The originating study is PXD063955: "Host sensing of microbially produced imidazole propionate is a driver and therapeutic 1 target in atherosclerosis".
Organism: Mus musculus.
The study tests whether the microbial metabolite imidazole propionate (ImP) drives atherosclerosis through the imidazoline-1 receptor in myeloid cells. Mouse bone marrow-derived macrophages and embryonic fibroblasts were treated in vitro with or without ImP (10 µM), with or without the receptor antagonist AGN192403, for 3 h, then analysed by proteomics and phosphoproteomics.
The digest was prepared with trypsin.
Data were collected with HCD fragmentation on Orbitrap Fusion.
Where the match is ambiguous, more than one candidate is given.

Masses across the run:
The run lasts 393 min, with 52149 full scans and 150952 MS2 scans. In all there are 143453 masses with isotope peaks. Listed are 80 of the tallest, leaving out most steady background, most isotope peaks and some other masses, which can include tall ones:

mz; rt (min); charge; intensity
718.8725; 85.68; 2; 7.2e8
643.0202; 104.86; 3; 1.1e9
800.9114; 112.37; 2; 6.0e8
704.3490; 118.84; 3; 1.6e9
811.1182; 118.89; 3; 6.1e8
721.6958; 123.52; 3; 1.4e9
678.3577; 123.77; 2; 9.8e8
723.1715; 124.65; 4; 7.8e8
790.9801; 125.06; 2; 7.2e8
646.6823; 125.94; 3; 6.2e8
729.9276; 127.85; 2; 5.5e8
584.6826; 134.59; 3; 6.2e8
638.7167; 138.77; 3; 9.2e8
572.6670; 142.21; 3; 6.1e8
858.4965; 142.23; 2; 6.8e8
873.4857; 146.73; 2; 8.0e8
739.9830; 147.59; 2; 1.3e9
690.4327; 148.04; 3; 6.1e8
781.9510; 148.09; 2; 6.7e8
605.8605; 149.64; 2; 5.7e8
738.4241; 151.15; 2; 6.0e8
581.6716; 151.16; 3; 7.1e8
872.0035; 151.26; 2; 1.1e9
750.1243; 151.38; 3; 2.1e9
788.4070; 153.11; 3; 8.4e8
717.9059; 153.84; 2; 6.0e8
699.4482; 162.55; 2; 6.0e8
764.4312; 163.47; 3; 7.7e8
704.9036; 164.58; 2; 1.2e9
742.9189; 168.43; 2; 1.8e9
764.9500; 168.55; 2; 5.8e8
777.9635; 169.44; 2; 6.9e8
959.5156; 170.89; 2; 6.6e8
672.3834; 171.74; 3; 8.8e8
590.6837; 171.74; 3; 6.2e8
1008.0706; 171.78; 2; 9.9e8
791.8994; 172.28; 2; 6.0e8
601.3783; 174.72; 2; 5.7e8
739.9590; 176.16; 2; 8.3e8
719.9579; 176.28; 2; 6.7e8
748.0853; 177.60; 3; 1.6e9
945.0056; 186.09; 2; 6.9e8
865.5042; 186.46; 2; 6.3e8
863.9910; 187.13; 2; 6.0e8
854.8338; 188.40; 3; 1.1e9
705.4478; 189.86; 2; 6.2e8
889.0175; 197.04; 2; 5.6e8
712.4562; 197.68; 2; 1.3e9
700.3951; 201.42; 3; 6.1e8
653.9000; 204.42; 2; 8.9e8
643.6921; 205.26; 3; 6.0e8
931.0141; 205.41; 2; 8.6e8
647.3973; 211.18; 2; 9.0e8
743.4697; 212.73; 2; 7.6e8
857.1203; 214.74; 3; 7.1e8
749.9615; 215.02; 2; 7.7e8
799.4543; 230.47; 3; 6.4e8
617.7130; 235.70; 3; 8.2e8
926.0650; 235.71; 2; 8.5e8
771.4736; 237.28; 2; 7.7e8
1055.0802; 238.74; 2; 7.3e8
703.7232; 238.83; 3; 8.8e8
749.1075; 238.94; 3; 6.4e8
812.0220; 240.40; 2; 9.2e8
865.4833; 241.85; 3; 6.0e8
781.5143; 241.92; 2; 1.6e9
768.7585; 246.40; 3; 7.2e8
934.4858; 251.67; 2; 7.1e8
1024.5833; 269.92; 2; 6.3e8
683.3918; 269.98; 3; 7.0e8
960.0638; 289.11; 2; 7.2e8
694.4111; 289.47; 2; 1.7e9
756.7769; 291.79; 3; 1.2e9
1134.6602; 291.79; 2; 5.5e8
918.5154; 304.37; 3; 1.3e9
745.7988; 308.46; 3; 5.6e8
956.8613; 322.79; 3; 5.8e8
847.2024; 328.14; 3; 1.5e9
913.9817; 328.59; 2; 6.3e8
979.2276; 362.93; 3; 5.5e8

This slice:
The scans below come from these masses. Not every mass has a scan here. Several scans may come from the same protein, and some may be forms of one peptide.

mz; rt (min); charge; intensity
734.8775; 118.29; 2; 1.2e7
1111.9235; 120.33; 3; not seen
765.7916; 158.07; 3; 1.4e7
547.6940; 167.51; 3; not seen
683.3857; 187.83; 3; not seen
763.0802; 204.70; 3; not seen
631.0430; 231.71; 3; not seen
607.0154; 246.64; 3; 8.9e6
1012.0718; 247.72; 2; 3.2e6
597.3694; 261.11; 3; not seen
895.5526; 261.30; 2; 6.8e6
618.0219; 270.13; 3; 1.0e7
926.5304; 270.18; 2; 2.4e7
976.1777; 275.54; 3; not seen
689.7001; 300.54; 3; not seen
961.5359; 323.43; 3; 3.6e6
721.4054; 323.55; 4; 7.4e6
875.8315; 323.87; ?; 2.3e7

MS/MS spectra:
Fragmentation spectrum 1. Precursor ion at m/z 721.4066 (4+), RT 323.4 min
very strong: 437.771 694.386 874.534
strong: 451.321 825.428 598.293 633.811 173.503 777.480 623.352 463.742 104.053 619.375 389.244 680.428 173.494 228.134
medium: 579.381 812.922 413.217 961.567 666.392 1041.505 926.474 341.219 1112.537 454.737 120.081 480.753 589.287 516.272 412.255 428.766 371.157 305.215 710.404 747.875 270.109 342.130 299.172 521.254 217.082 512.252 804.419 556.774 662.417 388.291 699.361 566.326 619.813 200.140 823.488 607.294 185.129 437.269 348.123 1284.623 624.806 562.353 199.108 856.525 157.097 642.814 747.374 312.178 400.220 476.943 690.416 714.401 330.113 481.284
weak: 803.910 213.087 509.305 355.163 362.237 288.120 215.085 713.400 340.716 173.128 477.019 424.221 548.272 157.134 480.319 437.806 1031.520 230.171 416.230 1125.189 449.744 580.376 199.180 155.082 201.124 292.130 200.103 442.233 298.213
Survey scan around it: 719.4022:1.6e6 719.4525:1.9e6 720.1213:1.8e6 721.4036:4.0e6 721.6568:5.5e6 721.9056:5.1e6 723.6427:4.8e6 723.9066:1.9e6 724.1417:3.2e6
Assignments: y1 +K[TMTpro] at 451.321, y2 +Q at 579.381, y3 +T at 680.428, y3++ at 340.716, y4 +P at 777.480, y4++ at 389.244, y5 +P at 874.534, y5++ at 437.771, y6 +S at 961.567, y6++ at 481.284, b1 +[TMTpro]-G at 362.237, b2 +F at 509.305, b3 +G at 566.326, b4 +G at 623.352, b5 +A at 694.386, b6 +M at 825.428, b7 +T at 926.474, b8 +D at 1041.505, b9 +A at 1112.537, b11 +TA at 1284.623, y2-NH3 at 562.353, y3-H2O at 662.417, y5-H2O at 856.525, y5-H2O++ at 428.766, a5 at 666.392, int AL-CO at 157.134, int LS-CO at 173.128, int AL at 185.129, int PT at 199.108, int LN-CO at 200.140, int LS at 201.124, int TD at 217.082, int LN at 228.134, int TDA-H2O at 270.109, int TDA at 288.120, int ILA at 298.213, int ALN at 299.172, int MTD-H2O at 330.113, int LNI at 341.219, int MTD at 348.123, int TALN at 400.220, int ALNI at 412.255, int PPTQ at 424.221, imm(M) at 104.053, imm(F) at 120.081, whole tag at 305.215
Best hit: [TMTpro]-GFGGAMTDATALNILALSPPTQK[TMTpro]
Match probability: 0.99

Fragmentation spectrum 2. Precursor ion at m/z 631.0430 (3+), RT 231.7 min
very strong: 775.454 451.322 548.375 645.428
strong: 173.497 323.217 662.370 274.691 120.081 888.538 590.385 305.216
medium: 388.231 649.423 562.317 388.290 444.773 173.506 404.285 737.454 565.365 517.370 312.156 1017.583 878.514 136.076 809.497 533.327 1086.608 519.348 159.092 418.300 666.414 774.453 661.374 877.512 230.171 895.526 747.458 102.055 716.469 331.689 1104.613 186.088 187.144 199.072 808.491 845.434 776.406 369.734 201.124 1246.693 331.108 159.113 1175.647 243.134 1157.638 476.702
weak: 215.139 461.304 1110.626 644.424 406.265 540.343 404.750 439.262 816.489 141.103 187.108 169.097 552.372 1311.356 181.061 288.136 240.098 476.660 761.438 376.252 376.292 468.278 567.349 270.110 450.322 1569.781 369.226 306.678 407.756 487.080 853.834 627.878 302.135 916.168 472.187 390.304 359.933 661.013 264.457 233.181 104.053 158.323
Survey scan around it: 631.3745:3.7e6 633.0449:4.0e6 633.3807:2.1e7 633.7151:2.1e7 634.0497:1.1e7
Assignments: y1 +K[TMTpro] at 451.322, y2 +P at 548.375, y2++ at 274.691, y3 +P at 645.428, y3++ at 323.217, y4 +A at 716.469, b1 +[TMTpro]-V at 404.285, b2 +E at 533.327, b3 +E at 662.370, b4 +L at 775.454, b5 +I at 888.538, b6 +E at 1017.583, b7 +S at 1104.613, b8 +A at 1175.647, b9 +A at 1246.693, b7-H2O at 1086.608, b8-H2O at 1157.638, a1 at 376.292, a4 at 747.458, int AP-CO at 141.103, int AP at 169.097, int EL-CO at 215.139, int EL at 243.134, imm(E) at 102.055, whole tag at 305.216
Best hit: [TMTpro]-VEELIESAAPPK[TMTpro]
Match probability: 0.99
Likely interfering peptide: [TMTpro]-TLAFASVDLTNK[TMTpro], charge 3, m/z 630.04; its peaks: b2 at 519.348, y2 at 565.365, b3 at 590.385, y3 at 666.414, b4 at 737.454, b5 at 808.491, b6 at 895.526

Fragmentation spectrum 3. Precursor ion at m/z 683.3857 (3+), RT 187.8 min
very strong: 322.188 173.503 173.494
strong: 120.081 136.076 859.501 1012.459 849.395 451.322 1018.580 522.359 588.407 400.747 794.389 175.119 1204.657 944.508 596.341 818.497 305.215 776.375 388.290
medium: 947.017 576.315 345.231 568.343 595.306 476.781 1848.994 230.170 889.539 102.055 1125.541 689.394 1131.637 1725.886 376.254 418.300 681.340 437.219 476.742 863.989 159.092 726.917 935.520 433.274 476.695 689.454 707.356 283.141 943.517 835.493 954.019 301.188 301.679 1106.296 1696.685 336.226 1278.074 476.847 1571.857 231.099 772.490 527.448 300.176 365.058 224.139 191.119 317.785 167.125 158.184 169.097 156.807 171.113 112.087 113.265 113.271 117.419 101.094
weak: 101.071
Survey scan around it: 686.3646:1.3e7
Assignments: y1 +R at 175.119, y2 +F at 322.188, y3 +D at 437.219, y5 +PF at 681.340, y9++ at 726.917, b1 +[TMTpro]-A at 376.254, b2 +G at 433.274, b3 +Y at 596.341, b6 +PLE at 935.520, b10++ at 863.989, a3 at 568.343, int PLEK[TMTpro] at 772.490, imm(E) at 102.055, imm(R-NH3) at 112.087, imm(F) at 120.081, imm(Y) at 136.076, whole tag at 305.215
Best hit: [TMTpro]-AGYPLEK[TMTpro]PFDFR
Match probability: 0.99

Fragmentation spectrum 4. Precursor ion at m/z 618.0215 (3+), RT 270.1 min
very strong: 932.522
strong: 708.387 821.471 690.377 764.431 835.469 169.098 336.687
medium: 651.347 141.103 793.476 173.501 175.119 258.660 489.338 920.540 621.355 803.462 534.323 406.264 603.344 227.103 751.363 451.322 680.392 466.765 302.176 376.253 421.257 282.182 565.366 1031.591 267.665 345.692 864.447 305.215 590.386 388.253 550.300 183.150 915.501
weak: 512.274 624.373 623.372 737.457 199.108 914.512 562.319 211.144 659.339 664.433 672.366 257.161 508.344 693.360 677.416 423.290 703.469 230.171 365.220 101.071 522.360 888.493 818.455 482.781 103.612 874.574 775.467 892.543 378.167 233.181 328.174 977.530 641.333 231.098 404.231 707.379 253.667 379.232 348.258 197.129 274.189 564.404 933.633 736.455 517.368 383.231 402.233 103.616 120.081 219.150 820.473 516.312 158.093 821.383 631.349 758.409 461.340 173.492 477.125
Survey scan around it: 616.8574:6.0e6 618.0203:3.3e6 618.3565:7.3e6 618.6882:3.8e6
Assignments: y1 +R at 175.119, y2 +V at 274.189, y3 +F at 421.257, y4 +E at 550.300, y5 +T at 651.347, y6 +L at 764.431, y7 +A at 835.469, y8 +P at 932.522, y8++ at 466.765, y9 +V at 1031.591, b1 +[TMTpro]-T at 406.264, b2 +Q at 534.323, b3 +S at 621.355, b4 +S at 708.387, b5 +L at 821.471, b6 +V at 920.540, y1-NH3 at 158.093, y2-NH3 at 257.161, y3-NH3 at 404.231, y8-H2O at 914.512, y8-NH3 at 915.501, b2-H2O at 516.312, b3-H2O at 603.344, b4-H2O at 690.377, b5-H2O at 803.462, a4 at 680.392, a5 at 793.476, a6 at 892.543, int PA-CO at 141.103, int PA at 169.098, int VP at 197.129, int TE at 231.098, int PAL at 282.182, int TEF at 378.167, int PALT at 383.231, int PALTE at 512.274, int PALTEF at 659.339, imm(Q) at 101.071, imm(F) at 120.081, whole tag at 305.215
Best hit: [TMTpro]-TQSSLVPALTEFVR
Match probability: 0.99
Likely interfering peptide: [TMTpro]-GMEELIPLVNK[TMTpro], charge 3, m/z 617.70; its peaks: y1 at 451.322, y2 at 565.366, y3 at 664.433, b4 at 751.363, b5 at 864.447, y5 at 874.574, b6 at 977.530

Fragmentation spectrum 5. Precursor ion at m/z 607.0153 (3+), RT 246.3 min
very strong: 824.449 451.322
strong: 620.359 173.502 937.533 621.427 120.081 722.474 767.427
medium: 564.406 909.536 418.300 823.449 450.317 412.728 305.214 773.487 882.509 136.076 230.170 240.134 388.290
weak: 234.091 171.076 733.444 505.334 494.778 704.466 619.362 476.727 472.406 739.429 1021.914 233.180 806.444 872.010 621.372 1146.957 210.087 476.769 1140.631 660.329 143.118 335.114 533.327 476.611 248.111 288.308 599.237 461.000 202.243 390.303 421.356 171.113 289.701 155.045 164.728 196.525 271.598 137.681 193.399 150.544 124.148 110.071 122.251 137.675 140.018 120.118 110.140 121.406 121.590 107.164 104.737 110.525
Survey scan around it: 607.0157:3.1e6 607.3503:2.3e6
Assignments: y1 +K[TMTpro] at 451.322, y2 +L at 564.406, y3 +G at 621.427, y4 +T at 722.474, y5 +C[Carbamidomethyl] at 882.509, b1 +[TMTpro]-L at 418.300, b2 +S at 505.334, b3 +D at 620.359, b4 +F at 767.427, b5 +G at 824.449, b6 +L at 937.533, y4-H2O at 704.466, b5-H2O at 806.444, a1 at 390.303, a4 at 739.429, a6 at 909.536, int GL-CO at 143.118, int GL at 171.113, imm(F) at 120.081, whole tag at 305.214
Best hit: [TMTpro]-LSDFGLC[Carbamidomethyl]TGLK[TMTpro]
Match probability: 0.99

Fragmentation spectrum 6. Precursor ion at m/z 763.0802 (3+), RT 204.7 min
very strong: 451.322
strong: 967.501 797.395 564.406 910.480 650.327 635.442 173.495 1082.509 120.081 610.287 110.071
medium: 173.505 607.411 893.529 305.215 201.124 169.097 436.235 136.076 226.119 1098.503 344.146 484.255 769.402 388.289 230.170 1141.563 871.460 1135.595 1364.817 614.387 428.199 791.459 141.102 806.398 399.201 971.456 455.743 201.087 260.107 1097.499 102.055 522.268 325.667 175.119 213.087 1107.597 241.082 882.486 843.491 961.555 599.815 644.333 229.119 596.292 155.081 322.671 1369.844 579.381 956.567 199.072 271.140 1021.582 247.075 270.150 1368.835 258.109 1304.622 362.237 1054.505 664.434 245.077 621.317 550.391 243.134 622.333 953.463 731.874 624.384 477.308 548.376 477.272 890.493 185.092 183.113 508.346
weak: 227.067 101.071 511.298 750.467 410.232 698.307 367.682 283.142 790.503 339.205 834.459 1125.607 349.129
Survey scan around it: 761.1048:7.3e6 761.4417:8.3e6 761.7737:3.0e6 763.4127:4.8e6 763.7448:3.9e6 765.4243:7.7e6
Assignments: y1 +K[TMTpro] at 451.322, y2 +L at 564.406, y3 +A at 635.442, y5 +EE at 893.529, y6 +Q at 1021.582, y6++ at 511.298, b1 +[TMTpro]-G at 362.237, b2 +C[Carbamidomethyl] at 522.268, b3 +Q at 650.327, b4 +F at 797.395, b5 +L at 910.480, b6 +G at 967.501, b8 +PA at 1135.595, a3 at 622.333, a4 at 769.402, a5 at 882.486, a8 at 1107.597, int GPA at 226.119, int LGPA at 339.205, int PAMQ at 428.199, imm(Q) at 101.071, imm(E) at 102.055, imm(F) at 120.081, whole tag at 305.215
Best hit: [TMTpro]-GC[Carbamidomethyl]QFLGPAMQEEALK[TMTpro]
Match probability: 0.90

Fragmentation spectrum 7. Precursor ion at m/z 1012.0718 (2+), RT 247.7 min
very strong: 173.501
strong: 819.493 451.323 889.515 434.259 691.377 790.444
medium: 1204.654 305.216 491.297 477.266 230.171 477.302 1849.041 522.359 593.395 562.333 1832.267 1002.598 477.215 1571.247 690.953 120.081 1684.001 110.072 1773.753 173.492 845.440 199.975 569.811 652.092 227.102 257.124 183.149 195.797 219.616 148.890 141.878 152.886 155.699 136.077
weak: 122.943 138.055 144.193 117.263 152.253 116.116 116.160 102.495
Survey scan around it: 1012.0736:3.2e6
Assignments: y1 +K[TMTpro] at 451.323, y2 +A at 522.359, y3 +A at 593.395, y5 +PE at 819.493, b1 +[TMTpro]-W at 491.297, b2 +A at 562.333, b3 +E at 691.377, b4 +V at 790.444, b5 +V at 889.515, b6 +L at 1002.598, b8 +SD at 1204.654, whole tag at 305.216
Best hit: [TMTpro]-WAEVVLSDPEAAK[TMTpro]
Match probability: 0.99

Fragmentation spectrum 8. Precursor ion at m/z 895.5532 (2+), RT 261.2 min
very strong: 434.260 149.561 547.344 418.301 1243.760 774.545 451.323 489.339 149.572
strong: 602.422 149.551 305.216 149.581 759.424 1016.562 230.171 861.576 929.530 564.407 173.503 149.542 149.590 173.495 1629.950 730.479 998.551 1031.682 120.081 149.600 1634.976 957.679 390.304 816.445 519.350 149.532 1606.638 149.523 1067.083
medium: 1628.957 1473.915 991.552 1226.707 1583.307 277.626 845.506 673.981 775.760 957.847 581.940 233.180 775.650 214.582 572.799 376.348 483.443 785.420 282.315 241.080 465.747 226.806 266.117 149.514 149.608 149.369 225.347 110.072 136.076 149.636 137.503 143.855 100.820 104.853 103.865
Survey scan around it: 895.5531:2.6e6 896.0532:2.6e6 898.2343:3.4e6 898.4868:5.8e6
Assignments: y1 +K[TMTpro] at 451.323, y2 +L at 564.407, y4 +PL at 774.545, y5 +S at 861.576, y7 +GL at 1031.682, y9 +PD at 1243.760, b1 +[TMTpro]-E at 434.260, b2 +L at 547.344, b4 +PD at 759.424, b5 +G at 816.445, b6 +L at 929.530, b7 +S at 1016.562, b9 +PL at 1226.707, b7-H2O at 998.551, a2 at 519.350, whole tag at 305.216
Best hit: [TMTpro]-ELPDGLSPLLK[TMTpro]
Match probability: 0.99

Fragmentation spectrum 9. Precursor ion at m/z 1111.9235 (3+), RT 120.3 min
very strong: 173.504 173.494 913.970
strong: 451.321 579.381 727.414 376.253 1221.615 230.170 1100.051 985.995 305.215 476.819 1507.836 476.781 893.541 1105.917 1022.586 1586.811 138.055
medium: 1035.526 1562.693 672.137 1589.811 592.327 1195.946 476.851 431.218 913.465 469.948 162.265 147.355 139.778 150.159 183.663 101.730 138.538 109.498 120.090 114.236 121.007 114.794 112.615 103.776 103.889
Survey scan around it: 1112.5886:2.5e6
Assignments: y1 +K[TMTpro] at 451.321, y2 +Q at 579.381, y5 +SQV at 893.541, y6 +E at 1022.586, y11 at 1507.836, b1 +[TMTpro]-A at 376.253, b3 +SE at 592.327, b8++ at 727.414, b11++ +EED at 913.970, b13++ +GS at 985.995, b14++ +V at 1035.526, b15++ +E at 1100.051, precursor-H2O+++ at 1105.917, whole tag at 305.215
Best hit: [TMTpro]-ASEQETAK[TMTpro]EEDGSVELESQVQK[TMTpro]
Match probability: 0.99

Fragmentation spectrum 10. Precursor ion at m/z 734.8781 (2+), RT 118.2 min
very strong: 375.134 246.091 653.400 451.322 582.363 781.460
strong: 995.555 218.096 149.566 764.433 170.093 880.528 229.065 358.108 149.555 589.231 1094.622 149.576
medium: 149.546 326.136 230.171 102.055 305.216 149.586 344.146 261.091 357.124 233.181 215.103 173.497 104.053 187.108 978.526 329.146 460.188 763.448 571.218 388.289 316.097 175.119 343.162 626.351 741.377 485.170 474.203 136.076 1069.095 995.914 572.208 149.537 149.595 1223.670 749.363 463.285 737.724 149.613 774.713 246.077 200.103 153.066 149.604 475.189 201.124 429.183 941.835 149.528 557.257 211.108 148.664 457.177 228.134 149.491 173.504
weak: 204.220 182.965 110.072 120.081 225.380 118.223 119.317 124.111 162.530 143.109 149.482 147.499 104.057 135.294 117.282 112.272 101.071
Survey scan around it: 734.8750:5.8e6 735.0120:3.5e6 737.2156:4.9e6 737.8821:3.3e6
Assignments: y1 +K[TMTpro] at 451.322, y2 +M at 582.363, y3 +A at 653.400, y4 +Q at 781.460, y5 +V at 880.528, y6 +D at 995.555, y7 +V at 1094.622, y8 +E at 1223.670, b2 +NM at 246.091, b3 +E at 375.134, b4 +V at 474.203, b5 +D at 589.231, y4-H2O at 763.448, y4-NH3 at 764.433, y6-NH3 at 978.526, b2-NH3 at 229.065, b3-H2O at 357.124, b3-NH3 at 358.108, b4-NH3 at 457.177, b5-H2O at 571.218, b5-NH3 at 572.208, a2 at 218.096, int VD-CO at 187.108, int QA at 200.103, int VD at 215.103, int VQ at 228.134, int ME at 261.091, int EVD-H2O at 326.136, int DVQ at 343.162, int EVD at 344.146, int MEVD at 475.189, imm(Q) at 101.071, imm(E) at 102.055, imm(M) at 104.053, whole tag at 305.216
Best hit: NMEVDVQAMK[TMTpro]
Match probability: 0.99

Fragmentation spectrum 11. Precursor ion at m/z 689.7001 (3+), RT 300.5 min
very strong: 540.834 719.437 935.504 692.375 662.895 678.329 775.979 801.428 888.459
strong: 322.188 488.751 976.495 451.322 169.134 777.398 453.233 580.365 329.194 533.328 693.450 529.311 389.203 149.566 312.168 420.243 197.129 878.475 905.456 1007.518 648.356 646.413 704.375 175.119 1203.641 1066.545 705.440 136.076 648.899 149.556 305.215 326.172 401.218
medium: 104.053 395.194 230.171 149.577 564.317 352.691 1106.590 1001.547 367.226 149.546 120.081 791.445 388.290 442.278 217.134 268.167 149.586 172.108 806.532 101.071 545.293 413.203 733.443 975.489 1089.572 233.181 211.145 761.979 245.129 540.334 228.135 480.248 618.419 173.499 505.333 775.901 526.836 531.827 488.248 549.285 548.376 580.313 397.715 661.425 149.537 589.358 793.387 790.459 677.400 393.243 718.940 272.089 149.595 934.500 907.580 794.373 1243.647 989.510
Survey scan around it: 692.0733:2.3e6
Assignments: y1 +R at 175.119, y2 +F at 322.188, y6 at 704.375, y6++ at 352.691, y7 +P at 801.428, y7++ at 401.218, y8 +S at 888.459, y9 +I at 1001.547, b1 +[TMTpro]-D at 420.243, b2 +L at 533.328, b3 +L at 646.413, b4 +S at 733.443, b6 +SD at 935.504, b7 +M at 1066.545, a2 at 505.333, a3 at 618.419, int PLG at 268.167, int PPLGD at 480.248, imm(M) at 104.053, imm(F) at 120.081, whole tag at 305.215
Best hit: [TMTpro]-DLLSSDMISPPLGDFR
Match probability: 0.99
Likely interfering peptide: [TMTpro]-EDEVQAIATLIEK[TMTpro], charge 3, m/z 689.73; its peaks: y1 at 451.322, b2 at 549.285, y2 at 580.365, b3 at 678.329, y3 at 693.450, b4 at 777.398, y4 at 806.532, b5 at 905.456, y5 at 907.580, b6 at 976.495, b7 at 1089.572

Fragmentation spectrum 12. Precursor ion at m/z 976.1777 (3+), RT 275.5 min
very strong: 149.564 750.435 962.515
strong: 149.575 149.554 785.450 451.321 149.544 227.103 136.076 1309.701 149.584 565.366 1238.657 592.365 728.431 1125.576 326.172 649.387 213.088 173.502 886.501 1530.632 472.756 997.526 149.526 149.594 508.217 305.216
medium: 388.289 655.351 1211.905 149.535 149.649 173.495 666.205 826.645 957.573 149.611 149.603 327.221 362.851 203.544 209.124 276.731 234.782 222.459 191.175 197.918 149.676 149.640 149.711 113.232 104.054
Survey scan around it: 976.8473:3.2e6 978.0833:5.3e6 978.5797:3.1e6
Assignments: y1 +K[TMTpro] at 451.321, y2 +N at 565.366, y3 +Y at 728.431, y4 +G at 785.450, y5 +T at 886.501, b3 +[TMTpro]-STV at 592.365, b4 +G at 649.387, b5 +T at 750.435, b7 +PD at 962.515, b8 +Y at 1125.576, b9 +I at 1238.657, b10 +A at 1309.701, y6-NH3 at 997.526, int PEV at 326.172, imm(M) at 104.054, imm(Y) at 136.076, whole tag at 305.216
Best hit: [TMTpro]-STVGTPDYIAPEVFMQTGYNK[TMTpro]
Match probability: 0.99

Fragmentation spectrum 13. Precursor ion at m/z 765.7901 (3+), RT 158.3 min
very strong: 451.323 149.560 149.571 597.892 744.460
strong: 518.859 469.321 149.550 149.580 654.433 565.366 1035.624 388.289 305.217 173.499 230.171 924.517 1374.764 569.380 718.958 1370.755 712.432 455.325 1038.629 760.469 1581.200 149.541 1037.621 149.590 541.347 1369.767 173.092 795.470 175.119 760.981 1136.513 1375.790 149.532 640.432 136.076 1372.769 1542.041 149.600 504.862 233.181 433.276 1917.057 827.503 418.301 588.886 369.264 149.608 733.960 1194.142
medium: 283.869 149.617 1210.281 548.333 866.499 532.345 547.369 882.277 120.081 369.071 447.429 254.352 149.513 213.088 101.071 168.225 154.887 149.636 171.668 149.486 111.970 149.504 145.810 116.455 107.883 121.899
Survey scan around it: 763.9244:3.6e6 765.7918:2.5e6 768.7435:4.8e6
Assignments: nothing assigned
Best hit: no peptide assigned

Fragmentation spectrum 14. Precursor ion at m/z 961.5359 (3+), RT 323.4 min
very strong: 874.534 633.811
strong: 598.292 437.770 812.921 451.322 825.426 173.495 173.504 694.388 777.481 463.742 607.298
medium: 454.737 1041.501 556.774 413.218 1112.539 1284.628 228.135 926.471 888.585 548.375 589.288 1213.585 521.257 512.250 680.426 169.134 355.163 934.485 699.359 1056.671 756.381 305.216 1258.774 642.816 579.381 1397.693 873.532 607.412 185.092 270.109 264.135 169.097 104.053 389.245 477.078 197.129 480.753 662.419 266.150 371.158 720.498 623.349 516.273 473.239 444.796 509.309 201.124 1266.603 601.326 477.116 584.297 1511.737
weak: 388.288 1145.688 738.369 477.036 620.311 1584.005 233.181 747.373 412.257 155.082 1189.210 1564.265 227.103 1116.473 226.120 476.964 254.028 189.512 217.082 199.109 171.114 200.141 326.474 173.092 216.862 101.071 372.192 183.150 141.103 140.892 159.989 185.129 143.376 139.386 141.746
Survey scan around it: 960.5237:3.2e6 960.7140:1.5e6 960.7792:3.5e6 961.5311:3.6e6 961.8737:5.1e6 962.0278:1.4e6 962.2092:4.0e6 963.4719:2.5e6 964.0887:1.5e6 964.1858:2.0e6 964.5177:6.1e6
The same neutral mass as scan 1, at another charge and at about the same time. The peaks in common include scan 1's b11, y1, y2, y3, y4, y4++, y5 and y5++.
Assignments: y1 +K[TMTpro] at 451.322, y2 +Q at 579.381, y3 +T at 680.426, y4 +P at 777.481, y4++ at 389.245, y5 +P at 874.534, y5++ at 437.770, y8 +ALS at 1145.688, y9 +L at 1258.774, b2 +[TMTpro]-GF at 509.309, b4 +GG at 623.349, b5 +A at 694.388, b6 +M at 825.426, b7 +T at 926.471, b8 +D at 1041.501, b9 +A at 1112.539, b10 +T at 1213.585, b11 +A at 1284.628, b12 +L at 1397.693, b13 +N at 1511.737, y3-H2O at 662.419, b11-H2O at 1266.603, int ALNI at 412.257, imm(Q) at 101.071, imm(M) at 104.053, whole tag at 305.216
Best hit: [TMTpro]-GFGGAMTDATALNILALSPPTQK[TMTpro]
Match probability: 0.99

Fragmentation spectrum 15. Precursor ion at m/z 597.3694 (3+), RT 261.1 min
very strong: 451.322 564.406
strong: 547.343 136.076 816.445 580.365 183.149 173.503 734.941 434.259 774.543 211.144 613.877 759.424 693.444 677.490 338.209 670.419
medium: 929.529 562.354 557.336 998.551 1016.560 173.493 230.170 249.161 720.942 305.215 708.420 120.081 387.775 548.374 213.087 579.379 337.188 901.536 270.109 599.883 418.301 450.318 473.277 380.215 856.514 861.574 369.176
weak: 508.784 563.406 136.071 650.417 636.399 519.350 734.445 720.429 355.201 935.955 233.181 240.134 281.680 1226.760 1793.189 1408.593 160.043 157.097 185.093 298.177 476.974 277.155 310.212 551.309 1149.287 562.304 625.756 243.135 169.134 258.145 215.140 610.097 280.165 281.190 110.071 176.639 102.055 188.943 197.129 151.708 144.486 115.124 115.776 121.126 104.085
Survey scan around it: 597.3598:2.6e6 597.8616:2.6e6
The same neutral mass as scan 8, at another charge and at about the same time. Shared peaks include scan 8's b4, b5, b6, b7, y1, y2, y4 and y5.
Assignments: y1 +K[TMTpro] at 451.322, y2 +L at 564.406, y3 +L at 677.490, y4 +P at 774.543, y4++ at 387.775, y5 +S at 861.574, b1 +[TMTpro]-E at 434.259, b2 +L at 547.343, b4 +PD at 759.424, b5 +G at 816.445, b6 +L at 929.529, b7 +S at 1016.560, y9-NH3++ at 613.877, y10-NH3++ at 670.419, b7-H2O at 998.551, a2 at 519.350, a6 at 901.536, int SP-CO at 157.097, int LP-CO at 183.149, int SP at 185.093, int LP at 211.144, int PD at 213.087, int GLS-H2O at 240.134, int GLS at 258.145, int PDG at 270.109, int LSP-H2O at 280.165, int LSP at 298.177, int GLSP at 355.201, imm(E) at 102.055, whole tag at 305.215
Best hit: [TMTpro]-ELPDGLSPLLK[TMTpro]
Match probability: 0.99

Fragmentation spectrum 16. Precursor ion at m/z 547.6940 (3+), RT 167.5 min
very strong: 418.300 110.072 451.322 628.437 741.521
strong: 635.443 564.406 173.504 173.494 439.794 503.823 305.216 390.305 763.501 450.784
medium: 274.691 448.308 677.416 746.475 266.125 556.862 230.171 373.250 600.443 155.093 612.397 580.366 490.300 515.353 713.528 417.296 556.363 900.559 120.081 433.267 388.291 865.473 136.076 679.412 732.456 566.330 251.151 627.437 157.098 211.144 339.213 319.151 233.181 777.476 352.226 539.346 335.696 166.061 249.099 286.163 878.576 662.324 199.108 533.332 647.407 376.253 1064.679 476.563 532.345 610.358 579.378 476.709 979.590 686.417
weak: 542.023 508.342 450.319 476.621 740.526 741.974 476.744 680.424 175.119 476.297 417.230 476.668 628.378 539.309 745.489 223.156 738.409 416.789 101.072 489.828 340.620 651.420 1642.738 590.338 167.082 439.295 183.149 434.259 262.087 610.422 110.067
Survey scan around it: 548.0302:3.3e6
Assignments: y1 +K[TMTpro] at 451.322, y2 +L at 564.406, y3 +A at 635.443, y4 +Q at 763.501, y5 +H at 900.559, y5++ at 450.784, y8++ +PLI at 612.397, b1 +[TMTpro]-I at 418.300, b2 +P at 515.353, b3 +L at 628.437, b4 +I at 741.521, b5 +H at 878.576, b5++ at 439.794, b6++ +Q at 503.823, b7++ +A at 539.346, y4-H2O at 745.489, y4-NH3 at 746.475, b3-H2O at 610.422, a1 at 390.305, a3 at 600.443, a4 at 713.528, precursor-NH3+++ at 542.023, int PL-CO at 183.149, int PL at 211.144, int IH-CO at 223.156, int IH at 251.151, int HQ at 266.125, imm(Q) at 101.072, imm(H) at 110.072, whole tag at 305.216
Best hit: [TMTpro]-IPLIHQALK[TMTpro]
Match probability: 0.99

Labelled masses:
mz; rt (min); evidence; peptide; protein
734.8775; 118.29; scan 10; NMEVDVQAMK[TMTpro]; Sgpl1
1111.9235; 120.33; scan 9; [TMTpro]-ASEQETAK[TMTpro]EEDGSVELESQVQK[TMTpro]; Ark2n
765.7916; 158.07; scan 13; no label; -
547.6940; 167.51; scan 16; [TMTpro]-IPLIHQALK[TMTpro]; Gba1
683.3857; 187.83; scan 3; [TMTpro]-AGYPLEK[TMTpro]PFDFR; Sgpl1
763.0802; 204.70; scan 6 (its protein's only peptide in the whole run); [TMTpro]-GC[Carbamidomethyl]QFLGPAMQEEALK[TMTpro]; Rc3h1 (or a close relative) (rests on one peptide)
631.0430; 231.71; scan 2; [TMTpro]-VEELIESAAPPK[TMTpro]; Ark2n
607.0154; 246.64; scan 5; [TMTpro]-LSDFGLC[Carbamidomethyl]TGLK[TMTpro]; Stk38 (or a close relative)
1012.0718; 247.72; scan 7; [TMTpro]-WAEVVLSDPEAAK[TMTpro]; Gba1
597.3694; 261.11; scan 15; [TMTpro]-ELPDGLSPLLK[TMTpro]; Cdc42ep2
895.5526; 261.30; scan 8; [TMTpro]-ELPDGLSPLLK[TMTpro]; Cdc42ep2
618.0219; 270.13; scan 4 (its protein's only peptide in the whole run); [TMTpro]-TQSSLVPALTEFVR; Cuta (rests on one peptide)
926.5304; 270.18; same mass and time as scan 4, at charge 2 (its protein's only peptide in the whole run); [TMTpro]-TQSSLVPALTEFVR; Cuta (rests on one peptide)
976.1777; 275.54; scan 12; [TMTpro]-STVGTPDYIAPEVFMQTGYNK[TMTpro]; Stk38 (or a close relative)
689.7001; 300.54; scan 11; [TMTpro]-DLLSSDMISPPLGDFR; Cdc42ep2
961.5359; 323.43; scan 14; [TMTpro]-GFGGAMTDATALNILALSPPTQK[TMTpro]; Gba1
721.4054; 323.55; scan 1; [TMTpro]-GFGGAMTDATALNILALSPPTQK[TMTpro]; Gba1
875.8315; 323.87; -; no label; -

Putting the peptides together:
- Scans 1, 7, 14 and 16: 3 peptides of Lysosomal acid glucosylceramidase (Gba1, P17439). These scans cover residues 99-121, 177-185 and 309-321 of its 515 residues.
- Scans 2 and 9: 2 peptides of Arkadia (RNF111) N-terminal like PKA signaling regulator 2N (Ark2n, Q0VAW6). These scans cover residues 10-43 of its 399 residues.
- Scans 3 and 10: 2 peptides of Sphingosine-1-phosphate lyase 1 (Sgpl1, Q8R0X7). These scans cover residues 264-273 and 329-340 of its 568 residues.
- Scans 5 and 12: 2 peptides of Serine/threonine-protein kinase 38 (Stk38, Q91VJ4). These scans cover residues 228-238 and 281-301 of its 465 residues. Each could also come from a close relative.
- Scans 8, 11 and 15: 2 peptides of Cdc42 effector protein 2 (Cdc42ep2, Q8JZX9). These scans cover residues 23-38 and 95-105 of its 214 residues.